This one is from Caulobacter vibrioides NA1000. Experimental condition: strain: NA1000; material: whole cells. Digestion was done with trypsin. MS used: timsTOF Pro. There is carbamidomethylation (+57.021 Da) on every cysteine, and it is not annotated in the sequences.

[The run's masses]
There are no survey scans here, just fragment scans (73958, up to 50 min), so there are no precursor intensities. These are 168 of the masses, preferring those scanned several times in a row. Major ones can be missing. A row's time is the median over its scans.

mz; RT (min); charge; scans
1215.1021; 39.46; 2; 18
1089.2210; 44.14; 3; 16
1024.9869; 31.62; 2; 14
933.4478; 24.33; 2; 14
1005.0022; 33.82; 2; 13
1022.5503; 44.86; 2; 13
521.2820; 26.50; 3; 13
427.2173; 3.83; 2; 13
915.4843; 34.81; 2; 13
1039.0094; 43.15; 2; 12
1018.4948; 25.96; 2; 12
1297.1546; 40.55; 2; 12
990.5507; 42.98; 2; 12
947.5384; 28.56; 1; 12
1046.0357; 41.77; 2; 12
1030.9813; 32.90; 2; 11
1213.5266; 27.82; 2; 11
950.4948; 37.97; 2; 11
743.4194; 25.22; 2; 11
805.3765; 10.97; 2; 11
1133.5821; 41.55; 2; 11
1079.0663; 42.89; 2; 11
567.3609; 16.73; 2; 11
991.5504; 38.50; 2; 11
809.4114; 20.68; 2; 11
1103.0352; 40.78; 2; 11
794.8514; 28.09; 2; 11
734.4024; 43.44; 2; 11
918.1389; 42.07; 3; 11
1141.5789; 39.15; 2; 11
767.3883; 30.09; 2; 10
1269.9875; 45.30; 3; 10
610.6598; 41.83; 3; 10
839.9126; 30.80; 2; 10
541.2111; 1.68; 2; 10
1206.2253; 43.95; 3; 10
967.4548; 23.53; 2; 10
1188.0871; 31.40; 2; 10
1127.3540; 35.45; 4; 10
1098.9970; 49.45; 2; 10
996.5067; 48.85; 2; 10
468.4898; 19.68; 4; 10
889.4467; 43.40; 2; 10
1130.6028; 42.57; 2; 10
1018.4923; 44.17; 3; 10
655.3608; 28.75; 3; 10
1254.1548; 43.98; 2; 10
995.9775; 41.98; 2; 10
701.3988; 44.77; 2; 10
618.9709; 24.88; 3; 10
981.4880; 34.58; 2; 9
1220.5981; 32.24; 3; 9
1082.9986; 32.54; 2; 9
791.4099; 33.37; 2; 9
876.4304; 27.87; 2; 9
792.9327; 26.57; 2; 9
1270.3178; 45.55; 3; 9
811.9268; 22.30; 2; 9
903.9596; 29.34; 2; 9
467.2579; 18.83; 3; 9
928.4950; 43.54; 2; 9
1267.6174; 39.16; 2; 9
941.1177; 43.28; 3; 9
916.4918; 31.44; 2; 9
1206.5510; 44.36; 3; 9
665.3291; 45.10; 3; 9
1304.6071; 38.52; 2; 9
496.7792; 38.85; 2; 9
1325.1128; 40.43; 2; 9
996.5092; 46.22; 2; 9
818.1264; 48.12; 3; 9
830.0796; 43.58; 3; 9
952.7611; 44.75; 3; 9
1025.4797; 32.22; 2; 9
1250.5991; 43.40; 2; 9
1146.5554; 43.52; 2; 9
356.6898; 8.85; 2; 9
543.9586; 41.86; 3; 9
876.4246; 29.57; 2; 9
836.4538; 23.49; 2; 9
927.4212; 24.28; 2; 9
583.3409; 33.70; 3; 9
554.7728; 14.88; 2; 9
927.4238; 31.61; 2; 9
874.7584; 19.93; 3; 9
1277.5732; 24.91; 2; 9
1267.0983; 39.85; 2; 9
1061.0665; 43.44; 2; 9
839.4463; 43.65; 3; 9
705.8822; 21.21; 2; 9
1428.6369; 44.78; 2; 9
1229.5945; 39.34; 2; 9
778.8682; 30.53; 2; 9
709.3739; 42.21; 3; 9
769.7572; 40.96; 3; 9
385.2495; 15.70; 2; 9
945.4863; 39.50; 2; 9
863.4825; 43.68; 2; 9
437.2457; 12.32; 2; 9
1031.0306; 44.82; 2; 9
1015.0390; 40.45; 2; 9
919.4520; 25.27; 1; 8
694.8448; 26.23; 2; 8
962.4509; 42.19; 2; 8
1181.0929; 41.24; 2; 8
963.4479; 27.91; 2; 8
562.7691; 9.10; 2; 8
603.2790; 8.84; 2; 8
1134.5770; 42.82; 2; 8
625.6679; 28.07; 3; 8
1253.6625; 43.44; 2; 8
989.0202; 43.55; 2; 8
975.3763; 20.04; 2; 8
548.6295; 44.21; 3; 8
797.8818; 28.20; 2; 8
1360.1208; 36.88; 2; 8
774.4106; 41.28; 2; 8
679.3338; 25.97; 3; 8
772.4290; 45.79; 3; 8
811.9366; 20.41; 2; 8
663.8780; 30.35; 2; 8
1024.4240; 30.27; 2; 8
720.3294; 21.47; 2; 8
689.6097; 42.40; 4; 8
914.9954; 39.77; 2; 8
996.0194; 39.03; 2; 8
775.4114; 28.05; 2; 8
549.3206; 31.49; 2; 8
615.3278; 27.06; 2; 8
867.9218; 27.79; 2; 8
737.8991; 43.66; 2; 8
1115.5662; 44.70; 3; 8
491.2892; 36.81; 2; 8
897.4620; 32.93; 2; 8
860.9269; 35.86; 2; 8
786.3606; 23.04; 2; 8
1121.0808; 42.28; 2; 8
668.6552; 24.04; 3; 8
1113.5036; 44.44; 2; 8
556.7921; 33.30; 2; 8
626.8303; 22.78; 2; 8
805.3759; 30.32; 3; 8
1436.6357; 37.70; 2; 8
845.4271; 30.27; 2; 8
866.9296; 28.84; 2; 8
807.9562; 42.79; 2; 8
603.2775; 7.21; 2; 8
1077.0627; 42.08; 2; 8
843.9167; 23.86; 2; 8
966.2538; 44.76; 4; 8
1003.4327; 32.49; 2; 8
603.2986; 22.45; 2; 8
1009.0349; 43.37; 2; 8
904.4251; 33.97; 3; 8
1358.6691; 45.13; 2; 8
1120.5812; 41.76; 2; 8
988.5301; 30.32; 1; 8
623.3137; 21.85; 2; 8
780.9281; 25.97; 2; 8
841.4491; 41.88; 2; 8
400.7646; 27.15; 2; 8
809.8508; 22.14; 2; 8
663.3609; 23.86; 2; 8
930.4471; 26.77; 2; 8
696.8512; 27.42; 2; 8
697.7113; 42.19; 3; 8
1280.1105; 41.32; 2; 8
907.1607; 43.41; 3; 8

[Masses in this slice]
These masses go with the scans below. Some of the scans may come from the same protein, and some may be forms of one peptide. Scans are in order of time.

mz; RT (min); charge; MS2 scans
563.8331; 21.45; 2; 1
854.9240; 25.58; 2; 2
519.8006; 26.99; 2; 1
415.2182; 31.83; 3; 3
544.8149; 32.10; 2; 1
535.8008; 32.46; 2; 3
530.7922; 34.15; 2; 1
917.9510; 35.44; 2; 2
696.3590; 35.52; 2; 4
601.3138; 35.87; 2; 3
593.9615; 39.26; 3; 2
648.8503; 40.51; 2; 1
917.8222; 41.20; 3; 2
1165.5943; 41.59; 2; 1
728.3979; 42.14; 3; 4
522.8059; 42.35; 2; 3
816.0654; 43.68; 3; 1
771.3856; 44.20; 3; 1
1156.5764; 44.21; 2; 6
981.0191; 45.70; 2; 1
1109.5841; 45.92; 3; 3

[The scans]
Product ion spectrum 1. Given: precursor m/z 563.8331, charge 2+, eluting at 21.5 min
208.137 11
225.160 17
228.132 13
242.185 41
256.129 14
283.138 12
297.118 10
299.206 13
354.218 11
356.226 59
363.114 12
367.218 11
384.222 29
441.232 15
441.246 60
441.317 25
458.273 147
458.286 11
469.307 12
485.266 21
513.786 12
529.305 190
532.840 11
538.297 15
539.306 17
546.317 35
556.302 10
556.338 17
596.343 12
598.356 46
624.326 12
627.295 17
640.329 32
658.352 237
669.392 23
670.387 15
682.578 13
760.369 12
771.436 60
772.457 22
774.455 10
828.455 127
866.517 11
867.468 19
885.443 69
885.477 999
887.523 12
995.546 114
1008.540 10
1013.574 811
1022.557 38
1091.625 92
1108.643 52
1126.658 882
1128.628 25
ID: LKGGLEAPVSR - confident
Peak annotations: 225.160 [b2-NH3]; 228.132 [int GGL]; 242.185 [b2]; 299.206 [b3]; 356.226 [b4]; 441.246 [y4-NH3]; 441.317 [a5]; 458.273 [y4]; 469.307 [b5]; 529.305 [y5]; 598.356 [b6]; 658.352 [y6]; 669.392 [b7]; 771.436 [y7]; 828.455 [y8]; 867.468 [y9-H2O]; 885.477 [y9]; 995.546 [y10-H2O]; 1013.574 [y10]; 1126.658 [precursor]

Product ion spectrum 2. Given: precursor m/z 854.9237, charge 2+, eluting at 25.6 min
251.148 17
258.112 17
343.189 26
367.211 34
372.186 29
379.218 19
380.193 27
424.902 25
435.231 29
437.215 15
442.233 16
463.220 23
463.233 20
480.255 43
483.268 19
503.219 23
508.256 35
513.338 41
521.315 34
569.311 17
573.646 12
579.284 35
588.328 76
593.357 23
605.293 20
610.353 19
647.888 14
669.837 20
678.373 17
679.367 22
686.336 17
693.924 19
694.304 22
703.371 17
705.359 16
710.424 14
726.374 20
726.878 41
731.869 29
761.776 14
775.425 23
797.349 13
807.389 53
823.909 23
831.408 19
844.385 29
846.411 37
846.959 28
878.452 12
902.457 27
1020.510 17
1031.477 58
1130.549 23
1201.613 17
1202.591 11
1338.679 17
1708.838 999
ID: GAELHAVEAQDHYLR - confident
Peak annotations: 258.112 [b3]; 380.193 [int ELH]; 437.215 [int HAVE]; 508.256 [b5]; 579.284 [b6]; 588.328 [y4]; 669.837 [y11++]; 678.373 [b7]; 686.336 [y5-NH3]; 726.374 [y12++]; 807.389 [b8]; 831.408 [y6]; 846.411 [precursor-NH3++]; 878.452 [b9]; 902.457 [y7]; 1031.477 [y8]; 1130.549 [y9]; 1201.613 [y10]; 1338.679 [y11]

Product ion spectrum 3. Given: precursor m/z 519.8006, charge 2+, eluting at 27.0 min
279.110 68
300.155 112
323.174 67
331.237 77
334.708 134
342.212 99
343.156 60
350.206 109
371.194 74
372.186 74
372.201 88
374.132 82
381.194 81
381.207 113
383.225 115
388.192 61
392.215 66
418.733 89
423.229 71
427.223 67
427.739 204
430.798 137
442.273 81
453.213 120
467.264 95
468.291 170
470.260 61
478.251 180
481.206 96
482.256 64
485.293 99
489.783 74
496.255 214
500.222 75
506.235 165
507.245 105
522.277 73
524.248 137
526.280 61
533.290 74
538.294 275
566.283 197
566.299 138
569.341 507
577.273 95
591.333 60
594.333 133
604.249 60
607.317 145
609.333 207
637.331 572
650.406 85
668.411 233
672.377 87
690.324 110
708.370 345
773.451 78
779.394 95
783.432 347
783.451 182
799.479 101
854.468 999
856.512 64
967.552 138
ID: ALADVTHLAK - confident
Peak annotations: 300.155 [int LAD]; 331.237 [y3]; 334.708 [y6++]; 371.194 [b4]; 392.215 [y7++]; 418.733 [y8-H2O++]; 427.739 [y8++]; 468.291 [y4]; 470.260 [b5]; 569.341 [y5]; 650.406 [y6-H2O]; 668.411 [y6]; 708.370 [b7]; 783.432 [y7]; 854.468 [y8]; 967.552 [y9]

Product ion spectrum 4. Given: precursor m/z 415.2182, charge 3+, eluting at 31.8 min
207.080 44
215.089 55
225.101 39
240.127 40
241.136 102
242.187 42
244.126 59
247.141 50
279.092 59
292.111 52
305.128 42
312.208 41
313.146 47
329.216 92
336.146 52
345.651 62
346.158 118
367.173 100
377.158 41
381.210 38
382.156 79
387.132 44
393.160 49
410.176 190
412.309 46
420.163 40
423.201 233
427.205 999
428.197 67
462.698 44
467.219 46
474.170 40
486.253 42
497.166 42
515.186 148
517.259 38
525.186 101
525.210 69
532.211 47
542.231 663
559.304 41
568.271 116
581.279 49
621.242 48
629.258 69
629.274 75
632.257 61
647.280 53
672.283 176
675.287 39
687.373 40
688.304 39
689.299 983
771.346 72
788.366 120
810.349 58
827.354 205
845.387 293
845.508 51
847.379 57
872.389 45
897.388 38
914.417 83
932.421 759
ID: VVLSGVFDHDR - confident
Peak annotations: 247.141 [int VF]; 336.146 [y5-H2O++]; 410.176 [y3-NH3]; 423.201 [y7++]; 427.205 [y3]; 515.186 [int FDHD]; 542.231 [y4]; 689.299 [y5]; 771.346 [y6-NH3]; 788.366 [y6]; 845.387 [y7]; 914.417 [y8-H2O]; 932.421 [y8]

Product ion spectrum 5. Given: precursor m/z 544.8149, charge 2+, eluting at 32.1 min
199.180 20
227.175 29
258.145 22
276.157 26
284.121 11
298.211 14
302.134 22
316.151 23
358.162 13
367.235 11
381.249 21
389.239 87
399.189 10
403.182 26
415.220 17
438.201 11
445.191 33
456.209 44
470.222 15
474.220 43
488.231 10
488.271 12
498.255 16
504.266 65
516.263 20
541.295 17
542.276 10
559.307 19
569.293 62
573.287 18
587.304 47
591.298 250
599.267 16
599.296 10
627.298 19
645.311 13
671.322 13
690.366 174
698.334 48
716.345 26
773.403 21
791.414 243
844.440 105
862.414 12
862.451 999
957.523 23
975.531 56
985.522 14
ID: LIATVSDLEK - confident
Peak annotations: 199.180 [a2]; 227.175 [b2]; 258.145 [y2-H2O]; 276.157 [y2]; 284.121 [int VSD-H2O]; 298.211 [b3]; 302.134 [int VSD]; 316.151 [int SDL]; 358.162 [int DLE]; 381.249 [b4-H2O]; 389.239 [y3]; 403.182 [int TVSD]; 415.220 [int VSDL]; 445.191 [int SDLE]; 488.271 [y9++]; 504.266 [y4]; 573.287 [y5-H2O]; 591.298 [y5]; 690.366 [y6]; 773.403 [y7-H2O]; 791.414 [y7]; 844.440 [y8-H2O]; 862.451 [y8]; 957.523 [y9-H2O]; 975.531 [y9]

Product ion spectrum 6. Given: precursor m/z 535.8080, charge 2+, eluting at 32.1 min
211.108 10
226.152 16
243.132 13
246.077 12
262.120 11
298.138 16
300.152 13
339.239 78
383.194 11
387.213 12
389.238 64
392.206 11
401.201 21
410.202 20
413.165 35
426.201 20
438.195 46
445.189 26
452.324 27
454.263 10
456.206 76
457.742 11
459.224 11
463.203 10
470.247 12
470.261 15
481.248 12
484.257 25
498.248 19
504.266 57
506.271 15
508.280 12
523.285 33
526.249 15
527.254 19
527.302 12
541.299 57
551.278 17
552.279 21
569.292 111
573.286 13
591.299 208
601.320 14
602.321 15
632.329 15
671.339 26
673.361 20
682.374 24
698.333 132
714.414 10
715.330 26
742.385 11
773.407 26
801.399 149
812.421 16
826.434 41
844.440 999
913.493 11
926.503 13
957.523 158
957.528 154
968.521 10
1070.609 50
Compared with scan 5, this peptide measures about 18.01 Da lighter. The peaks in common include scan 5's y3, y4 and y5. Shifted by that mass: that scan's y7 to 773.407, y8 to 844.440, y9 to 957.523.
ID: LIAT[Dehydrated]VSDLEK - probable
Peak annotations: 243.132 [int LE]; 389.238 [y3]; 445.189 [int SDLE]; 470.261 [y9-H2O++]; 504.266 [y4]; 527.302 [precursor-NH3++]; 573.286 [y5-H2O]; 591.299 [y5]; 682.374 [b7]; 773.407 [y7]; 826.434 [y8-H2O]; 844.440 [y8]; 957.523 [y9]; 1070.609 [precursor]

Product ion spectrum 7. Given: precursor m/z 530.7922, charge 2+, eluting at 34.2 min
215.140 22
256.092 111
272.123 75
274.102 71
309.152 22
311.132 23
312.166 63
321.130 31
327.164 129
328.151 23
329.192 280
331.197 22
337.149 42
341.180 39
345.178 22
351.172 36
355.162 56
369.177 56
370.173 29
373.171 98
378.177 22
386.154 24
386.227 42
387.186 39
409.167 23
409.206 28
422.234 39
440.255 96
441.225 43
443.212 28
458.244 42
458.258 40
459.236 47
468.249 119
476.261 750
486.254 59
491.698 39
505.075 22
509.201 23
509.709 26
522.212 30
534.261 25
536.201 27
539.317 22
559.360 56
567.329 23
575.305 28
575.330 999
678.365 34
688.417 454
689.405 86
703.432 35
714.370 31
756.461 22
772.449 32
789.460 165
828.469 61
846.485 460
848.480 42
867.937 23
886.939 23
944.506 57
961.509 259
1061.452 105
ID: VDGTLVFPGR - confident
Peak annotations: 215.140 [int TL]; 256.092 [int DGT-H2O]; 272.123 [b3]; 274.102 [int DGT]; 312.166 [y3-NH3]; 329.192 [y3]; 345.178 [a4]; 355.162 [b4-H2O]; 373.171 [b4]; 386.227 [y7-H2O++]; 387.186 [int DGTL]; 458.258 [a5]; 459.236 [y4-NH3]; 468.249 [b5-H2O]; 476.261 [y4]; 486.254 [b5]; 575.330 [y5]; 688.417 [y6]; 789.460 [y7]; 828.469 [y8-H2O]; 846.485 [y8]; 961.509 [y9]

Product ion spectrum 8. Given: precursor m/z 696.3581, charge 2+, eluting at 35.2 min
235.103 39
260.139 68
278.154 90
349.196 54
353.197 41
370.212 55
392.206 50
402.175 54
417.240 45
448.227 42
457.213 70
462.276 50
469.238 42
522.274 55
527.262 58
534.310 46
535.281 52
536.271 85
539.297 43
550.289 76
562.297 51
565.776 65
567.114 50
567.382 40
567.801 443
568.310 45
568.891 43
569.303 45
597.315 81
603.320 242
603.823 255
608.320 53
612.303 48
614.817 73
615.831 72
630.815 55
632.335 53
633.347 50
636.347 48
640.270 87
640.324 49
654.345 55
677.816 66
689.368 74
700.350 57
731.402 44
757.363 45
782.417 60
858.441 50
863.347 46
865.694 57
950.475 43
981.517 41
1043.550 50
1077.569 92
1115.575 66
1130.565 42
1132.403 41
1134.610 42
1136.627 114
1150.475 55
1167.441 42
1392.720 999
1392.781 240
ID: WAGPGKDFALAMK - confident
Peak annotations: 278.154 [y2]; 349.196 [y3]; 457.213 [b9-NH3++]; 462.276 [y4]; 522.274 [b10++]; 539.297 [y10++]; 567.801 [y11++]; 597.315 [b6]; 603.320 [y12++]; 603.823 [y12++ M+1]; 1043.550 [b10]; 1077.569 [y10]; 1134.610 [y11]

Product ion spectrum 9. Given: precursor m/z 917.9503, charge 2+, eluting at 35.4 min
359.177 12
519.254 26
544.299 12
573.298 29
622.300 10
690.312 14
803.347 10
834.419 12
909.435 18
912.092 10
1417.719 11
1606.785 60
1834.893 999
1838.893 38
ID: LDQAFDEIIRDQSER - possible
Peak annotations: 519.254 [y4]; 573.298 [y9++]; 622.300 [y10-NH3++]; 690.312 [b6]; 909.435 [precursor-NH3++]; 1606.785 [y13]; 1834.893 [precursor]

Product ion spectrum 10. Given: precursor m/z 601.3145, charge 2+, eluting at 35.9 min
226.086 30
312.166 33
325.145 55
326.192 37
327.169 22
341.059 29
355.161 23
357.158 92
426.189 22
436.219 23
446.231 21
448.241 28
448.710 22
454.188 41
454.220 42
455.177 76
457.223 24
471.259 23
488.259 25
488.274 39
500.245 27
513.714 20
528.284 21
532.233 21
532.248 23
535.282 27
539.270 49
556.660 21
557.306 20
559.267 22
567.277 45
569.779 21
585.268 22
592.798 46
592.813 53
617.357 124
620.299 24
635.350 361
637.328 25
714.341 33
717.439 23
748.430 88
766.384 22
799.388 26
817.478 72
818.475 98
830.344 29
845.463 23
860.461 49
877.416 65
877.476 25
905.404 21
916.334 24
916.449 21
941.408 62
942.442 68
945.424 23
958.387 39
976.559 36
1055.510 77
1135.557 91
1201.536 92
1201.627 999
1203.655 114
ID: QD[Dehydrated]VEIFNNLK - probable
Peak annotations: 226.086 [b2]; 325.145 [b3]; 454.188 [b4]; 471.259 [y4-NH3]; 488.274 [y4]; 528.284 [y9-H2O++]; 567.277 [b5]; 592.798 [precursor-NH3++]; 635.350 [y5]; 714.341 [b6]; 748.430 [y6]; 860.461 [y7-NH3]; 877.476 [y7]; 942.442 [b8]; 976.559 [y8]; 1055.510 [b9]

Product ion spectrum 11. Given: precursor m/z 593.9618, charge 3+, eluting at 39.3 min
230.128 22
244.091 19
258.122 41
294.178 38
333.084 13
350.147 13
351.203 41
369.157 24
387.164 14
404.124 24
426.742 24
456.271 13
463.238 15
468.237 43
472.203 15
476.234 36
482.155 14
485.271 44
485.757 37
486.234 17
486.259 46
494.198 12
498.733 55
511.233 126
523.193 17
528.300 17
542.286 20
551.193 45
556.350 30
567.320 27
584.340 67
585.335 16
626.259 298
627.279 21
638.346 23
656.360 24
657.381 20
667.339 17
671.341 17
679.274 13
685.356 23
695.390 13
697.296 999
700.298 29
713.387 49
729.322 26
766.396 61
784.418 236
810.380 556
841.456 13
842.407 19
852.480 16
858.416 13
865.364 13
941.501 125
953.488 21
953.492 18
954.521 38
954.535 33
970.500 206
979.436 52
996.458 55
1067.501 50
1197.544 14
ID: LKDQVEAWLADCGFK - confident
Peak annotations: 230.128 [int AW-CO]; 244.091 [int DQ]; 258.122 [int AW]; 294.178 [y2]; 333.084 [int DCG]; 351.203 [y3]; 369.157 [int EAW-H2O]; 387.164 [int EAW]; 404.124 [int ADCG]; 472.203 [int DQVE]; 485.271 [b4]; 485.757 [b8++]; 486.234 [int VEAW]; 498.733 [y8++]; 511.233 [y4]; 584.340 [b5]; 626.259 [y5]; 697.296 [y6]; 713.387 [b6]; 784.418 [b7]; 810.380 [y7]; 970.500 [b8]; 979.436 [y8-NH3]; 996.458 [y8]; 1067.501 [y9]

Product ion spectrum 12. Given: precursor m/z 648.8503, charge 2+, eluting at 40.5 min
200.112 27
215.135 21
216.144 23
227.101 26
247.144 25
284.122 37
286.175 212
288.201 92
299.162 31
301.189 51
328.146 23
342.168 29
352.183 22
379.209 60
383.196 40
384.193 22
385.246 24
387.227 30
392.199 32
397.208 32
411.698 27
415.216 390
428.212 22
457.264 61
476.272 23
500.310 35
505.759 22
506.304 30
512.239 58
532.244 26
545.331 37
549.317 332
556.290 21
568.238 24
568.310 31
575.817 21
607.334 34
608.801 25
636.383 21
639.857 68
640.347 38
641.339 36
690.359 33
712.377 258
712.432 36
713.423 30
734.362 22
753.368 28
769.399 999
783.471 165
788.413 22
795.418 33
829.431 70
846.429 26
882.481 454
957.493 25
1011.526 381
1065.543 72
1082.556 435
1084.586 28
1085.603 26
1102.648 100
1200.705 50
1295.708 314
ID: TLAEIGYGLGFR - confident
Peak annotations: 215.135 [b2]; 286.175 [b3]; 379.209 [y3]; 397.208 [b4-H2O]; 415.216 [b4]; 549.317 [y5]; 639.857 [precursor-H2O++]; 640.347 [precursor-NH3++]; 712.377 [y6]; 769.399 [y7]; 882.481 [y8]; 957.493 [b10-H2O]; 1011.526 [y9]; 1065.543 [y10-NH3]; 1082.556 [y10]

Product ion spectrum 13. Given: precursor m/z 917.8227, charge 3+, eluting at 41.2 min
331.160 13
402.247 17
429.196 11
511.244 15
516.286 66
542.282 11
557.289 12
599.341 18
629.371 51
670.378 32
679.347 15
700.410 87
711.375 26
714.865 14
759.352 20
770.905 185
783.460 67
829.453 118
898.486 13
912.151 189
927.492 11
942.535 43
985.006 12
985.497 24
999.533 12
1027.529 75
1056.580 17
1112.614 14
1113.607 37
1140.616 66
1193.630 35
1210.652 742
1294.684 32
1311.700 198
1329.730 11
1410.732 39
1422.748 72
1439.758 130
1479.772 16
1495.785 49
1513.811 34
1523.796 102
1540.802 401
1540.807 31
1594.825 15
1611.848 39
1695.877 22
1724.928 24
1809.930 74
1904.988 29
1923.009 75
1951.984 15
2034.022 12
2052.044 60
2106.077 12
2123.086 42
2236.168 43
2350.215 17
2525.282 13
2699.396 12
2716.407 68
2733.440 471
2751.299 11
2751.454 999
ID: ILKDEAIDELATQTPGNLEALNNLR - confident
Peak annotations: 331.160 [int TQT]; 402.247 [y3]; 429.196 [int DEAI]; 516.286 [y4]; 599.341 [b5]; 629.371 [y5]; 670.378 [b6]; 700.410 [y6]; 711.375 [y13-H2O++]; 770.905 [y14++]; 783.460 [b7]; 829.453 [y7]; 898.486 [b8]; 912.151 [precursor-NH3+++]; 927.492 [y17++]; 942.535 [y8]; 985.006 [y18++]; 999.533 [a9]; 1027.529 [b9]; 1056.580 [y9]; 1112.614 [a10]; 1113.607 [y10]; 1140.616 [b10]; 1193.630 [b11-H2O]; 1210.652 [y11]; 1294.684 [b12-H2O]; 1311.700 [y12]; 1422.748 [b13-H2O]; 1439.758 [y13]; 1523.796 [b14-H2O]; 1540.807 [y14]; 1594.825 [y15-NH3]; 1611.848 [y15]; 1695.877 [b16]; 1724.928 [y16]; 1809.930 [b17]; 1904.988 [b18-H2O]; 1923.009 [b18]; 1951.984 [y18-NH3]; 2034.022 [b19-H2O]; 2052.044 [b19]; 2106.077 [b20-NH3]; 2123.086 [b20]; 2236.168 [b21]; 2350.215 [b22]; 2525.282 [y23]; 2751.454 [precursor]

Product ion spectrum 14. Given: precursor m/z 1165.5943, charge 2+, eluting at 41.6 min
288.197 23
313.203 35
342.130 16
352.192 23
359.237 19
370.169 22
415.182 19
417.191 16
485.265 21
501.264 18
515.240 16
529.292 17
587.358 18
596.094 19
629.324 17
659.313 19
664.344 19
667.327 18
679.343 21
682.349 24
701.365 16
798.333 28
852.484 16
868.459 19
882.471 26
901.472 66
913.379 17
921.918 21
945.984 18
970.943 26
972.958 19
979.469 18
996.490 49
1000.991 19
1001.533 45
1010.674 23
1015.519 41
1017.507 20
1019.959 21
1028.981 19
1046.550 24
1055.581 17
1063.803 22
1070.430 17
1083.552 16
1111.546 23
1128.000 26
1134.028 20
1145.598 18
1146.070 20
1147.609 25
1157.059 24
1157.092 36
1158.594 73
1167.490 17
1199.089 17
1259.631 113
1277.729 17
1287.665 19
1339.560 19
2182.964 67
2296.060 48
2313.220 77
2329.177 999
ID: SQAQLTASLTAGWNGEQLDALR - probable
Peak annotations: 359.237 [y3]; 587.358 [y5]; 629.324 [b6]; 682.349 [b7-H2O]; 882.471 [b9-H2O]; 901.472 [y8]; 1001.533 [b10]; 1015.519 [y9]; 1157.092 [precursor-NH3++]

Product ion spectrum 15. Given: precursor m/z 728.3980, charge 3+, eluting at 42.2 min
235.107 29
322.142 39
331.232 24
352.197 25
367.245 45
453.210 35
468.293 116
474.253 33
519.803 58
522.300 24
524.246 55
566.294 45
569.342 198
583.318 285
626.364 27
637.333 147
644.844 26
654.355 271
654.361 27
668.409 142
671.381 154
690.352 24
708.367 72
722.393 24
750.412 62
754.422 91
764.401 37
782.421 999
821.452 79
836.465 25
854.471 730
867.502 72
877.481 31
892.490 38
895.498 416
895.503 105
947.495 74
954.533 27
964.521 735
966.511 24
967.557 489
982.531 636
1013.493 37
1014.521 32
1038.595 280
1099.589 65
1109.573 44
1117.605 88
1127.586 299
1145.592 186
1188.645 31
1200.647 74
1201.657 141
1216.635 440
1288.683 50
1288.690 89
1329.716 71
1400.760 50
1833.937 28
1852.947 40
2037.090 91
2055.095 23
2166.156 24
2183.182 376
Compared with scan 3, this peptide measures about 1144.59 Da heavier. Recurring here: that scan's y3, y5, y6, y8 and y9. Shifted by that mass: that scan's b7 to 1852.947 (b17 here).
ID: RPLTDAQLSYALADVTHLAK - confident
Peak annotations: 235.107 [int YA]; 322.142 [int SYA]; 331.232 [y3]; 352.197 [int THL]; 367.245 [b3]; 453.210 [int DVTH]; 468.293 [b4]; 519.803 [y10++]; 566.294 [b5-NH3]; 569.342 [y5]; 583.318 [b5]; 626.364 [a6]; 637.333 [b6-NH3]; 644.844 [y12++]; 654.355 [b6]; 668.409 [y6]; 722.393 [precursor-H2O+++]; 754.422 [a7]; 764.401 [b7-H2O]; 782.421 [b7]; 836.465 [y8-H2O]; 854.471 [y8]; 867.502 [a8]; 877.481 [b8-H2O]; 895.498 [b8]; 954.533 [a9]; 964.521 [b9-H2O]; 967.557 [y9]; 982.531 [b9]; 1038.595 [y10]; 1117.605 [a10]; 1127.586 [b10-H2O]; 1145.592 [b10]; 1201.657 [y11]; 1216.635 [b11]; 1288.690 [y12]; 1329.716 [b12]; 1400.760 [b13]; 1852.947 [b17]; 2037.090 [b19]; 2183.182 [precursor]

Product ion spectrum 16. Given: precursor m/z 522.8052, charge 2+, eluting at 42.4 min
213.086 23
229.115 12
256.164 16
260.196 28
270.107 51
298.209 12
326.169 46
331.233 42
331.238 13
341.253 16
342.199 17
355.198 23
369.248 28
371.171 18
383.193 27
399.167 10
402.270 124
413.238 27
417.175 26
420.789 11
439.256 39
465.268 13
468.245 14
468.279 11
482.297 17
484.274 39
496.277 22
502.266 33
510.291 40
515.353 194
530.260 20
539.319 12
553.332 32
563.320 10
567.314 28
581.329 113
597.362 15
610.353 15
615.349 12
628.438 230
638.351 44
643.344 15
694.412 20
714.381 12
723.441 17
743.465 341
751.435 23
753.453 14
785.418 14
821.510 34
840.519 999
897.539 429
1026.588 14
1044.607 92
ID: FGPDLLAAIK - confident
Peak annotations: 213.086 [int PD]; 256.164 [int LAA]; 260.196 [y2]; 270.107 [int GPD]; 326.169 [int PDL]; 331.233 [y3]; 342.199 [int DLL]; 369.248 [int LLAA]; 383.193 [int GPDL]; 399.167 [b4-H2O]; 402.270 [y4]; 413.238 [int DLLA]; 417.175 [b4]; 439.256 [int PDLL]; 502.266 [a5]; 510.291 [int PDLLA]; 515.353 [y5]; 530.260 [b5]; 581.329 [int PDLLAA]; 615.349 [a6]; 628.438 [y6]; 643.344 [b6]; 714.381 [b7]; 743.465 [y7]; 785.418 [b8]; 840.519 [y8]; 897.539 [y9]; 1044.607 [precursor]

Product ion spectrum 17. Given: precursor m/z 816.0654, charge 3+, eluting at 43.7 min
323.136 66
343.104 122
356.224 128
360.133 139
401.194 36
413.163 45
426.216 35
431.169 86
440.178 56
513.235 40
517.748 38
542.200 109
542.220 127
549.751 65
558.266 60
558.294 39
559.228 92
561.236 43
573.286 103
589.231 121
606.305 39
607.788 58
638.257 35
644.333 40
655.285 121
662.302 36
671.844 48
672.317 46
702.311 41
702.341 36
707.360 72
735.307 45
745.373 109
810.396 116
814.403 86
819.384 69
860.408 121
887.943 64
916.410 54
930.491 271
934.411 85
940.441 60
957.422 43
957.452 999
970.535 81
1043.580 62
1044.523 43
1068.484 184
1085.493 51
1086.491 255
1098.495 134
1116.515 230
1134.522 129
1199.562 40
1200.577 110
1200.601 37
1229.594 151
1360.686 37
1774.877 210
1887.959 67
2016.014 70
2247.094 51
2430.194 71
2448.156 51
ID: QACAQLFDVTLLEPDTAFHNR - confident
Peak annotations: 343.104 [b3-NH3]; 360.133 [b3]; 413.163 [b4-H2O]; 426.216 [y3]; 431.169 [b4]; 542.200 [b5-NH3]; 559.228 [b5]; 573.286 [y4]; 644.333 [y5]; 655.285 [b6-NH3]; 672.317 [b6]; 707.360 [y12++]; 745.373 [y6]; 810.396 [precursor-NH3+++]; 814.403 [y14++]; 819.384 [b7]; 860.408 [y7]; 887.943 [y15++]; 916.410 [b8-H2O]; 934.411 [b8]; 940.441 [y8-NH3]; 957.452 [y8]; 1068.484 [y9-H2O]; 1086.491 [y9]; 1116.515 [b10-H2O]; 1134.522 [b10]; 1199.562 [y10]; 1229.594 [b11-H2O]; 1360.686 [b12]; 1774.877 [y15]; 1887.959 [y16]; 2016.014 [y17]; 2247.094 [y19]
Another precursor seems to contribute: DMADGVIPPDFVIDK (2+, m/z 816.40): 589.231 [b6]; 702.311 [b7]; 930.491 [y8]; 1043.580 [y9]

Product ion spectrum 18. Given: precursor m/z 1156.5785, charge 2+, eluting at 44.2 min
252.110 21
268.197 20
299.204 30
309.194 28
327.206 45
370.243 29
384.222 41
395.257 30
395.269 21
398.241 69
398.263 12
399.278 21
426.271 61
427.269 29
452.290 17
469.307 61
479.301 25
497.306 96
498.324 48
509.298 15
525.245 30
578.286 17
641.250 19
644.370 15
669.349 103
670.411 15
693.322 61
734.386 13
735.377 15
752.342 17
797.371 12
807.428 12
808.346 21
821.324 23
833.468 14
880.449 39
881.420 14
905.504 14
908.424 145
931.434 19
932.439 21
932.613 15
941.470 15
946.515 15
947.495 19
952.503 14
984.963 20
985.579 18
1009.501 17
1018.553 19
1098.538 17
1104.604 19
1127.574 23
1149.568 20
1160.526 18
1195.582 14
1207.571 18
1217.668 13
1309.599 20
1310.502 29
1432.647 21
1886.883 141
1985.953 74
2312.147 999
ID: GLGVVAPYFVDADGAPNPGGWPR - probable
Peak annotations: 309.194 [b4-H2O]; 327.206 [b4]; 426.271 [b5]; 479.301 [b6-H2O]; 497.306 [b6]; 669.349 [y6]; 693.322 [int PYFVDA]; 880.449 [y8]; 908.424 [y17++]; 984.963 [y19-NH3++]; 1309.599 [y13]; 1886.883 [y18]; 1985.953 [y19]; 2312.147 [precursor]

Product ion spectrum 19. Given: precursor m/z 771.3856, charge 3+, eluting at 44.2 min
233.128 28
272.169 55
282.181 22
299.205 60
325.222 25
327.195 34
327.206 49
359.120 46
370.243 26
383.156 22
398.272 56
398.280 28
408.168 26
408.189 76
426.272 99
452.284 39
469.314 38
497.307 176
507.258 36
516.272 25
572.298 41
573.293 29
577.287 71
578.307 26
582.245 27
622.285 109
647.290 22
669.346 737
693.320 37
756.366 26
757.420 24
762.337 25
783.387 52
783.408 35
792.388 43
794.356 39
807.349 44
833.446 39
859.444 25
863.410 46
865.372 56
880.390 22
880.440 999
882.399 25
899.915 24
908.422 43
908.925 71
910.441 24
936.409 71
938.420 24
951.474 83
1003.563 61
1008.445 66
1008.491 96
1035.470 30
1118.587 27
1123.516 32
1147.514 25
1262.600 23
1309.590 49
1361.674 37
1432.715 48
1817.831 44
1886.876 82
Same neutral mass as scan 18, at another charge and at about the same time. Recurring here: that scan's b4, b5, b6, y6, y8, y13, y17++ and y18.
ID: GLGVVAPYFVDADGAPNPGGWPR - confident
Peak annotations: 272.169 [y2]; 299.205 [a4]; 327.206 [b4]; 359.120 [int DADG]; 408.189 [int PYF]; 426.272 [b5]; 469.314 [a6]; 497.307 [b6]; 507.258 [int PYFV]; 572.298 [y5]; 622.285 [int PYFVD]; 669.346 [y6]; 693.320 [int PYFVDA]; 757.420 [b8]; 783.387 [y7]; 863.410 [y8-NH3]; 880.440 [y8]; 899.915 [y17-NH3++]; 908.422 [y17++]; 908.925 [y17++ M+1]; 951.474 [y9]; 1003.563 [b10]; 1008.491 [y10]; 1118.587 [b11]; 1123.516 [y11]; 1309.590 [y13]; 1361.674 [b14]; 1432.715 [b15]; 1886.876 [y18]

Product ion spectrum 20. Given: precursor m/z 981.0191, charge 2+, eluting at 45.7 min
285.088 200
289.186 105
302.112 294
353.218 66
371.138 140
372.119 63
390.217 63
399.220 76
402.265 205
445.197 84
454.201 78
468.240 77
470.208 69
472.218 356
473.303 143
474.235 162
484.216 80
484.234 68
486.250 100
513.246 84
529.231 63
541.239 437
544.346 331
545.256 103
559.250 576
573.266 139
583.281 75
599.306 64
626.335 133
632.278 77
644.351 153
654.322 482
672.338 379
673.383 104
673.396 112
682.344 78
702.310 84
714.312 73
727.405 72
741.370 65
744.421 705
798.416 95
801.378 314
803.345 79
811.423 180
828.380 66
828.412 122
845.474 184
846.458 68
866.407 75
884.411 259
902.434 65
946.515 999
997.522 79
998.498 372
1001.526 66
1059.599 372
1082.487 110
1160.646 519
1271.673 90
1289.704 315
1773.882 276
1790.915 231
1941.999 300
ID: AVWDSIETITTAEAALAAK - confident
Peak annotations: 289.186 [y3]; 302.112 [int WD]; 402.265 [y4]; 454.201 [b4-H2O]; 472.218 [b4]; 473.303 [y5]; 541.239 [b5-H2O]; 544.346 [y6]; 559.250 [b5]; 654.322 [b6-H2O]; 672.338 [b6]; 673.383 [y7]; 727.405 [y8-NH3]; 744.421 [y8]; 801.378 [b7]; 845.474 [y9]; 884.411 [b8-H2O]; 902.434 [b8]; 946.515 [y10]; 1059.599 [y11]; 1160.646 [y12]; 1271.673 [y13-H2O]; 1289.704 [y13]; 1773.882 [y17-NH3]; 1790.915 [y17]

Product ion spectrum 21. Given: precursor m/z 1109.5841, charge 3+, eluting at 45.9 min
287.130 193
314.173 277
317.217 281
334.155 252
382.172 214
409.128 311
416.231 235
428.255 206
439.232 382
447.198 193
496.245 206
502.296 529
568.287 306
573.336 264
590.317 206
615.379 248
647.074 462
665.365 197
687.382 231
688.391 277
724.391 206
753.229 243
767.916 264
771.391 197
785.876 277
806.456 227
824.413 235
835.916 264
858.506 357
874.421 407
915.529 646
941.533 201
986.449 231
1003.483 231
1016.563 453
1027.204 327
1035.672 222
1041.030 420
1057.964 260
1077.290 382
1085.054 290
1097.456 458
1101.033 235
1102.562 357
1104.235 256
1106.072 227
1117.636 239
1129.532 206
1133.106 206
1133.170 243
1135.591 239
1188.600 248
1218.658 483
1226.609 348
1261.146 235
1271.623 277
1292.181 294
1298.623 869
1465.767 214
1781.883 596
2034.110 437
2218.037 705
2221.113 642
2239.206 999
ID: IVESSGATEGAPAAGAAELVVDITTTGATLAANGLK - probable
Peak annotations: 314.173 [int AEL]; 317.217 [y3]; 439.232 [int PAAGAA]; 502.296 [y5]; 573.336 [y6]; 858.506 [y9]; 874.421 [b9]; 915.529 [y10]; 1016.563 [y11]; 1117.636 [y12]; 1218.658 [y13]; 1298.623 [b15]; 1781.883 [b20]

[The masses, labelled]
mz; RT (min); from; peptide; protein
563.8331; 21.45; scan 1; LKGGLEAPVSR; LytTr DNA-binding domain protein (A0A0H3C5M7)
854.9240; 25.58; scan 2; GAELHAVEAQDHYLR; LytTr DNA-binding domain protein (A0A0H3C5M7)
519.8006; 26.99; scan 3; ALADVTHLAK; rnd
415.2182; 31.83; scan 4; VVLSGVFDHDR; SURF1-like protein (A0A0H3CAG2)
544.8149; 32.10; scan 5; LIATVSDLEK; rnd
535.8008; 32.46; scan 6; LIAT[Dehydrated]VSDLEK; rnd
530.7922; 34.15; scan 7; VDGTLVFPGR; CC_0146
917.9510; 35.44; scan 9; LDQAFDEIIRDQSER (uncertain); FeaR-family transcriptional regulator (A0A0H3C670), if the peptide is right
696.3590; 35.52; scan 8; WAGPGKDFALAMK; CC_0146
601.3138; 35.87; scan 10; QD[Dehydrated]VEIFNNLK; rnd
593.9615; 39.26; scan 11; LKDQVEAWLADCGFK; hisG
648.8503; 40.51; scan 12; TLAEIGYGLGFR; FeaR-family transcriptional regulator (A0A0H3C670)
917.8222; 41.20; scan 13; ILKDEAIDELATQTPGNLEALNNLR; rnd
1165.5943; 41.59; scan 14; SQAQLTASLTAGWNGEQLDALR; hisG
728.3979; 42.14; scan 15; RPLTDAQLSYALADVTHLAK; rnd
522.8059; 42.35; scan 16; FGPDLLAAIK; rnd
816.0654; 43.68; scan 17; QACAQLFDVTLLEPDTAFHNR; FeaR-family transcriptional regulator (A0A0H3C670)
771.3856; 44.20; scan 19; GLGVVAPYFVDADGAPNPGGWPR; SURF1-like protein (A0A0H3CAG2)
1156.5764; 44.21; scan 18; GLGVVAPYFVDADGAPNPGGWPR; SURF1-like protein (A0A0H3CAG2)
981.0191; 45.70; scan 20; AVWDSIETITTAEAALAAK; FeaR-family transcriptional regulator (A0A0H3C670)
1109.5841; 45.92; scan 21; IVESSGATEGAPAAGAAELVVDITTTGATLAANGLK; hisG

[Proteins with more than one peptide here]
- Scans 1 and 2: 2 peptides of LytTr DNA-binding domain protein (CCNA_00333, A0A0H3C5M7). These scans cover residues 185-199 and 253-263 of its 275 residues.
- Scans 3, 5, 6, 10, 13, 15 and 16: 6 peptides of Ribonuclease D (rnd, A0A0H3CAA2). These scans cover residues 83-92, 140-159, 235-259, 270-279 and 327-336 of its 389 residues.
- Scans 4, 18 and 19: 2 peptides of SURF1-like protein (CCNA_01847, A0A0H3CAG2). These scans cover residues 74-84 and 177-199 of its 245 residues.
- Scans 7 and 8: 2 peptides of dITP/XTP pyrophosphatase (CC_0146, Q9ABS4). These scans cover residues 88-100 and 138-147 of its 194 residues.
- Scans 11, 14 and 21: 3 peptides of ATP phosphoribosyltransferase (hisG, B8H5P6). These scans cover residues 15-29, 158-193 and 203-224 of its 320 residues.
- Scans 12, 17 and 20: 3 peptides of FeaR-family transcriptional regulator (CCNA_00750, A0A0H3C670). These scans cover residues 27-47, 168-186 and 282-293 of its 342 residues. Scan 9 may belong here too.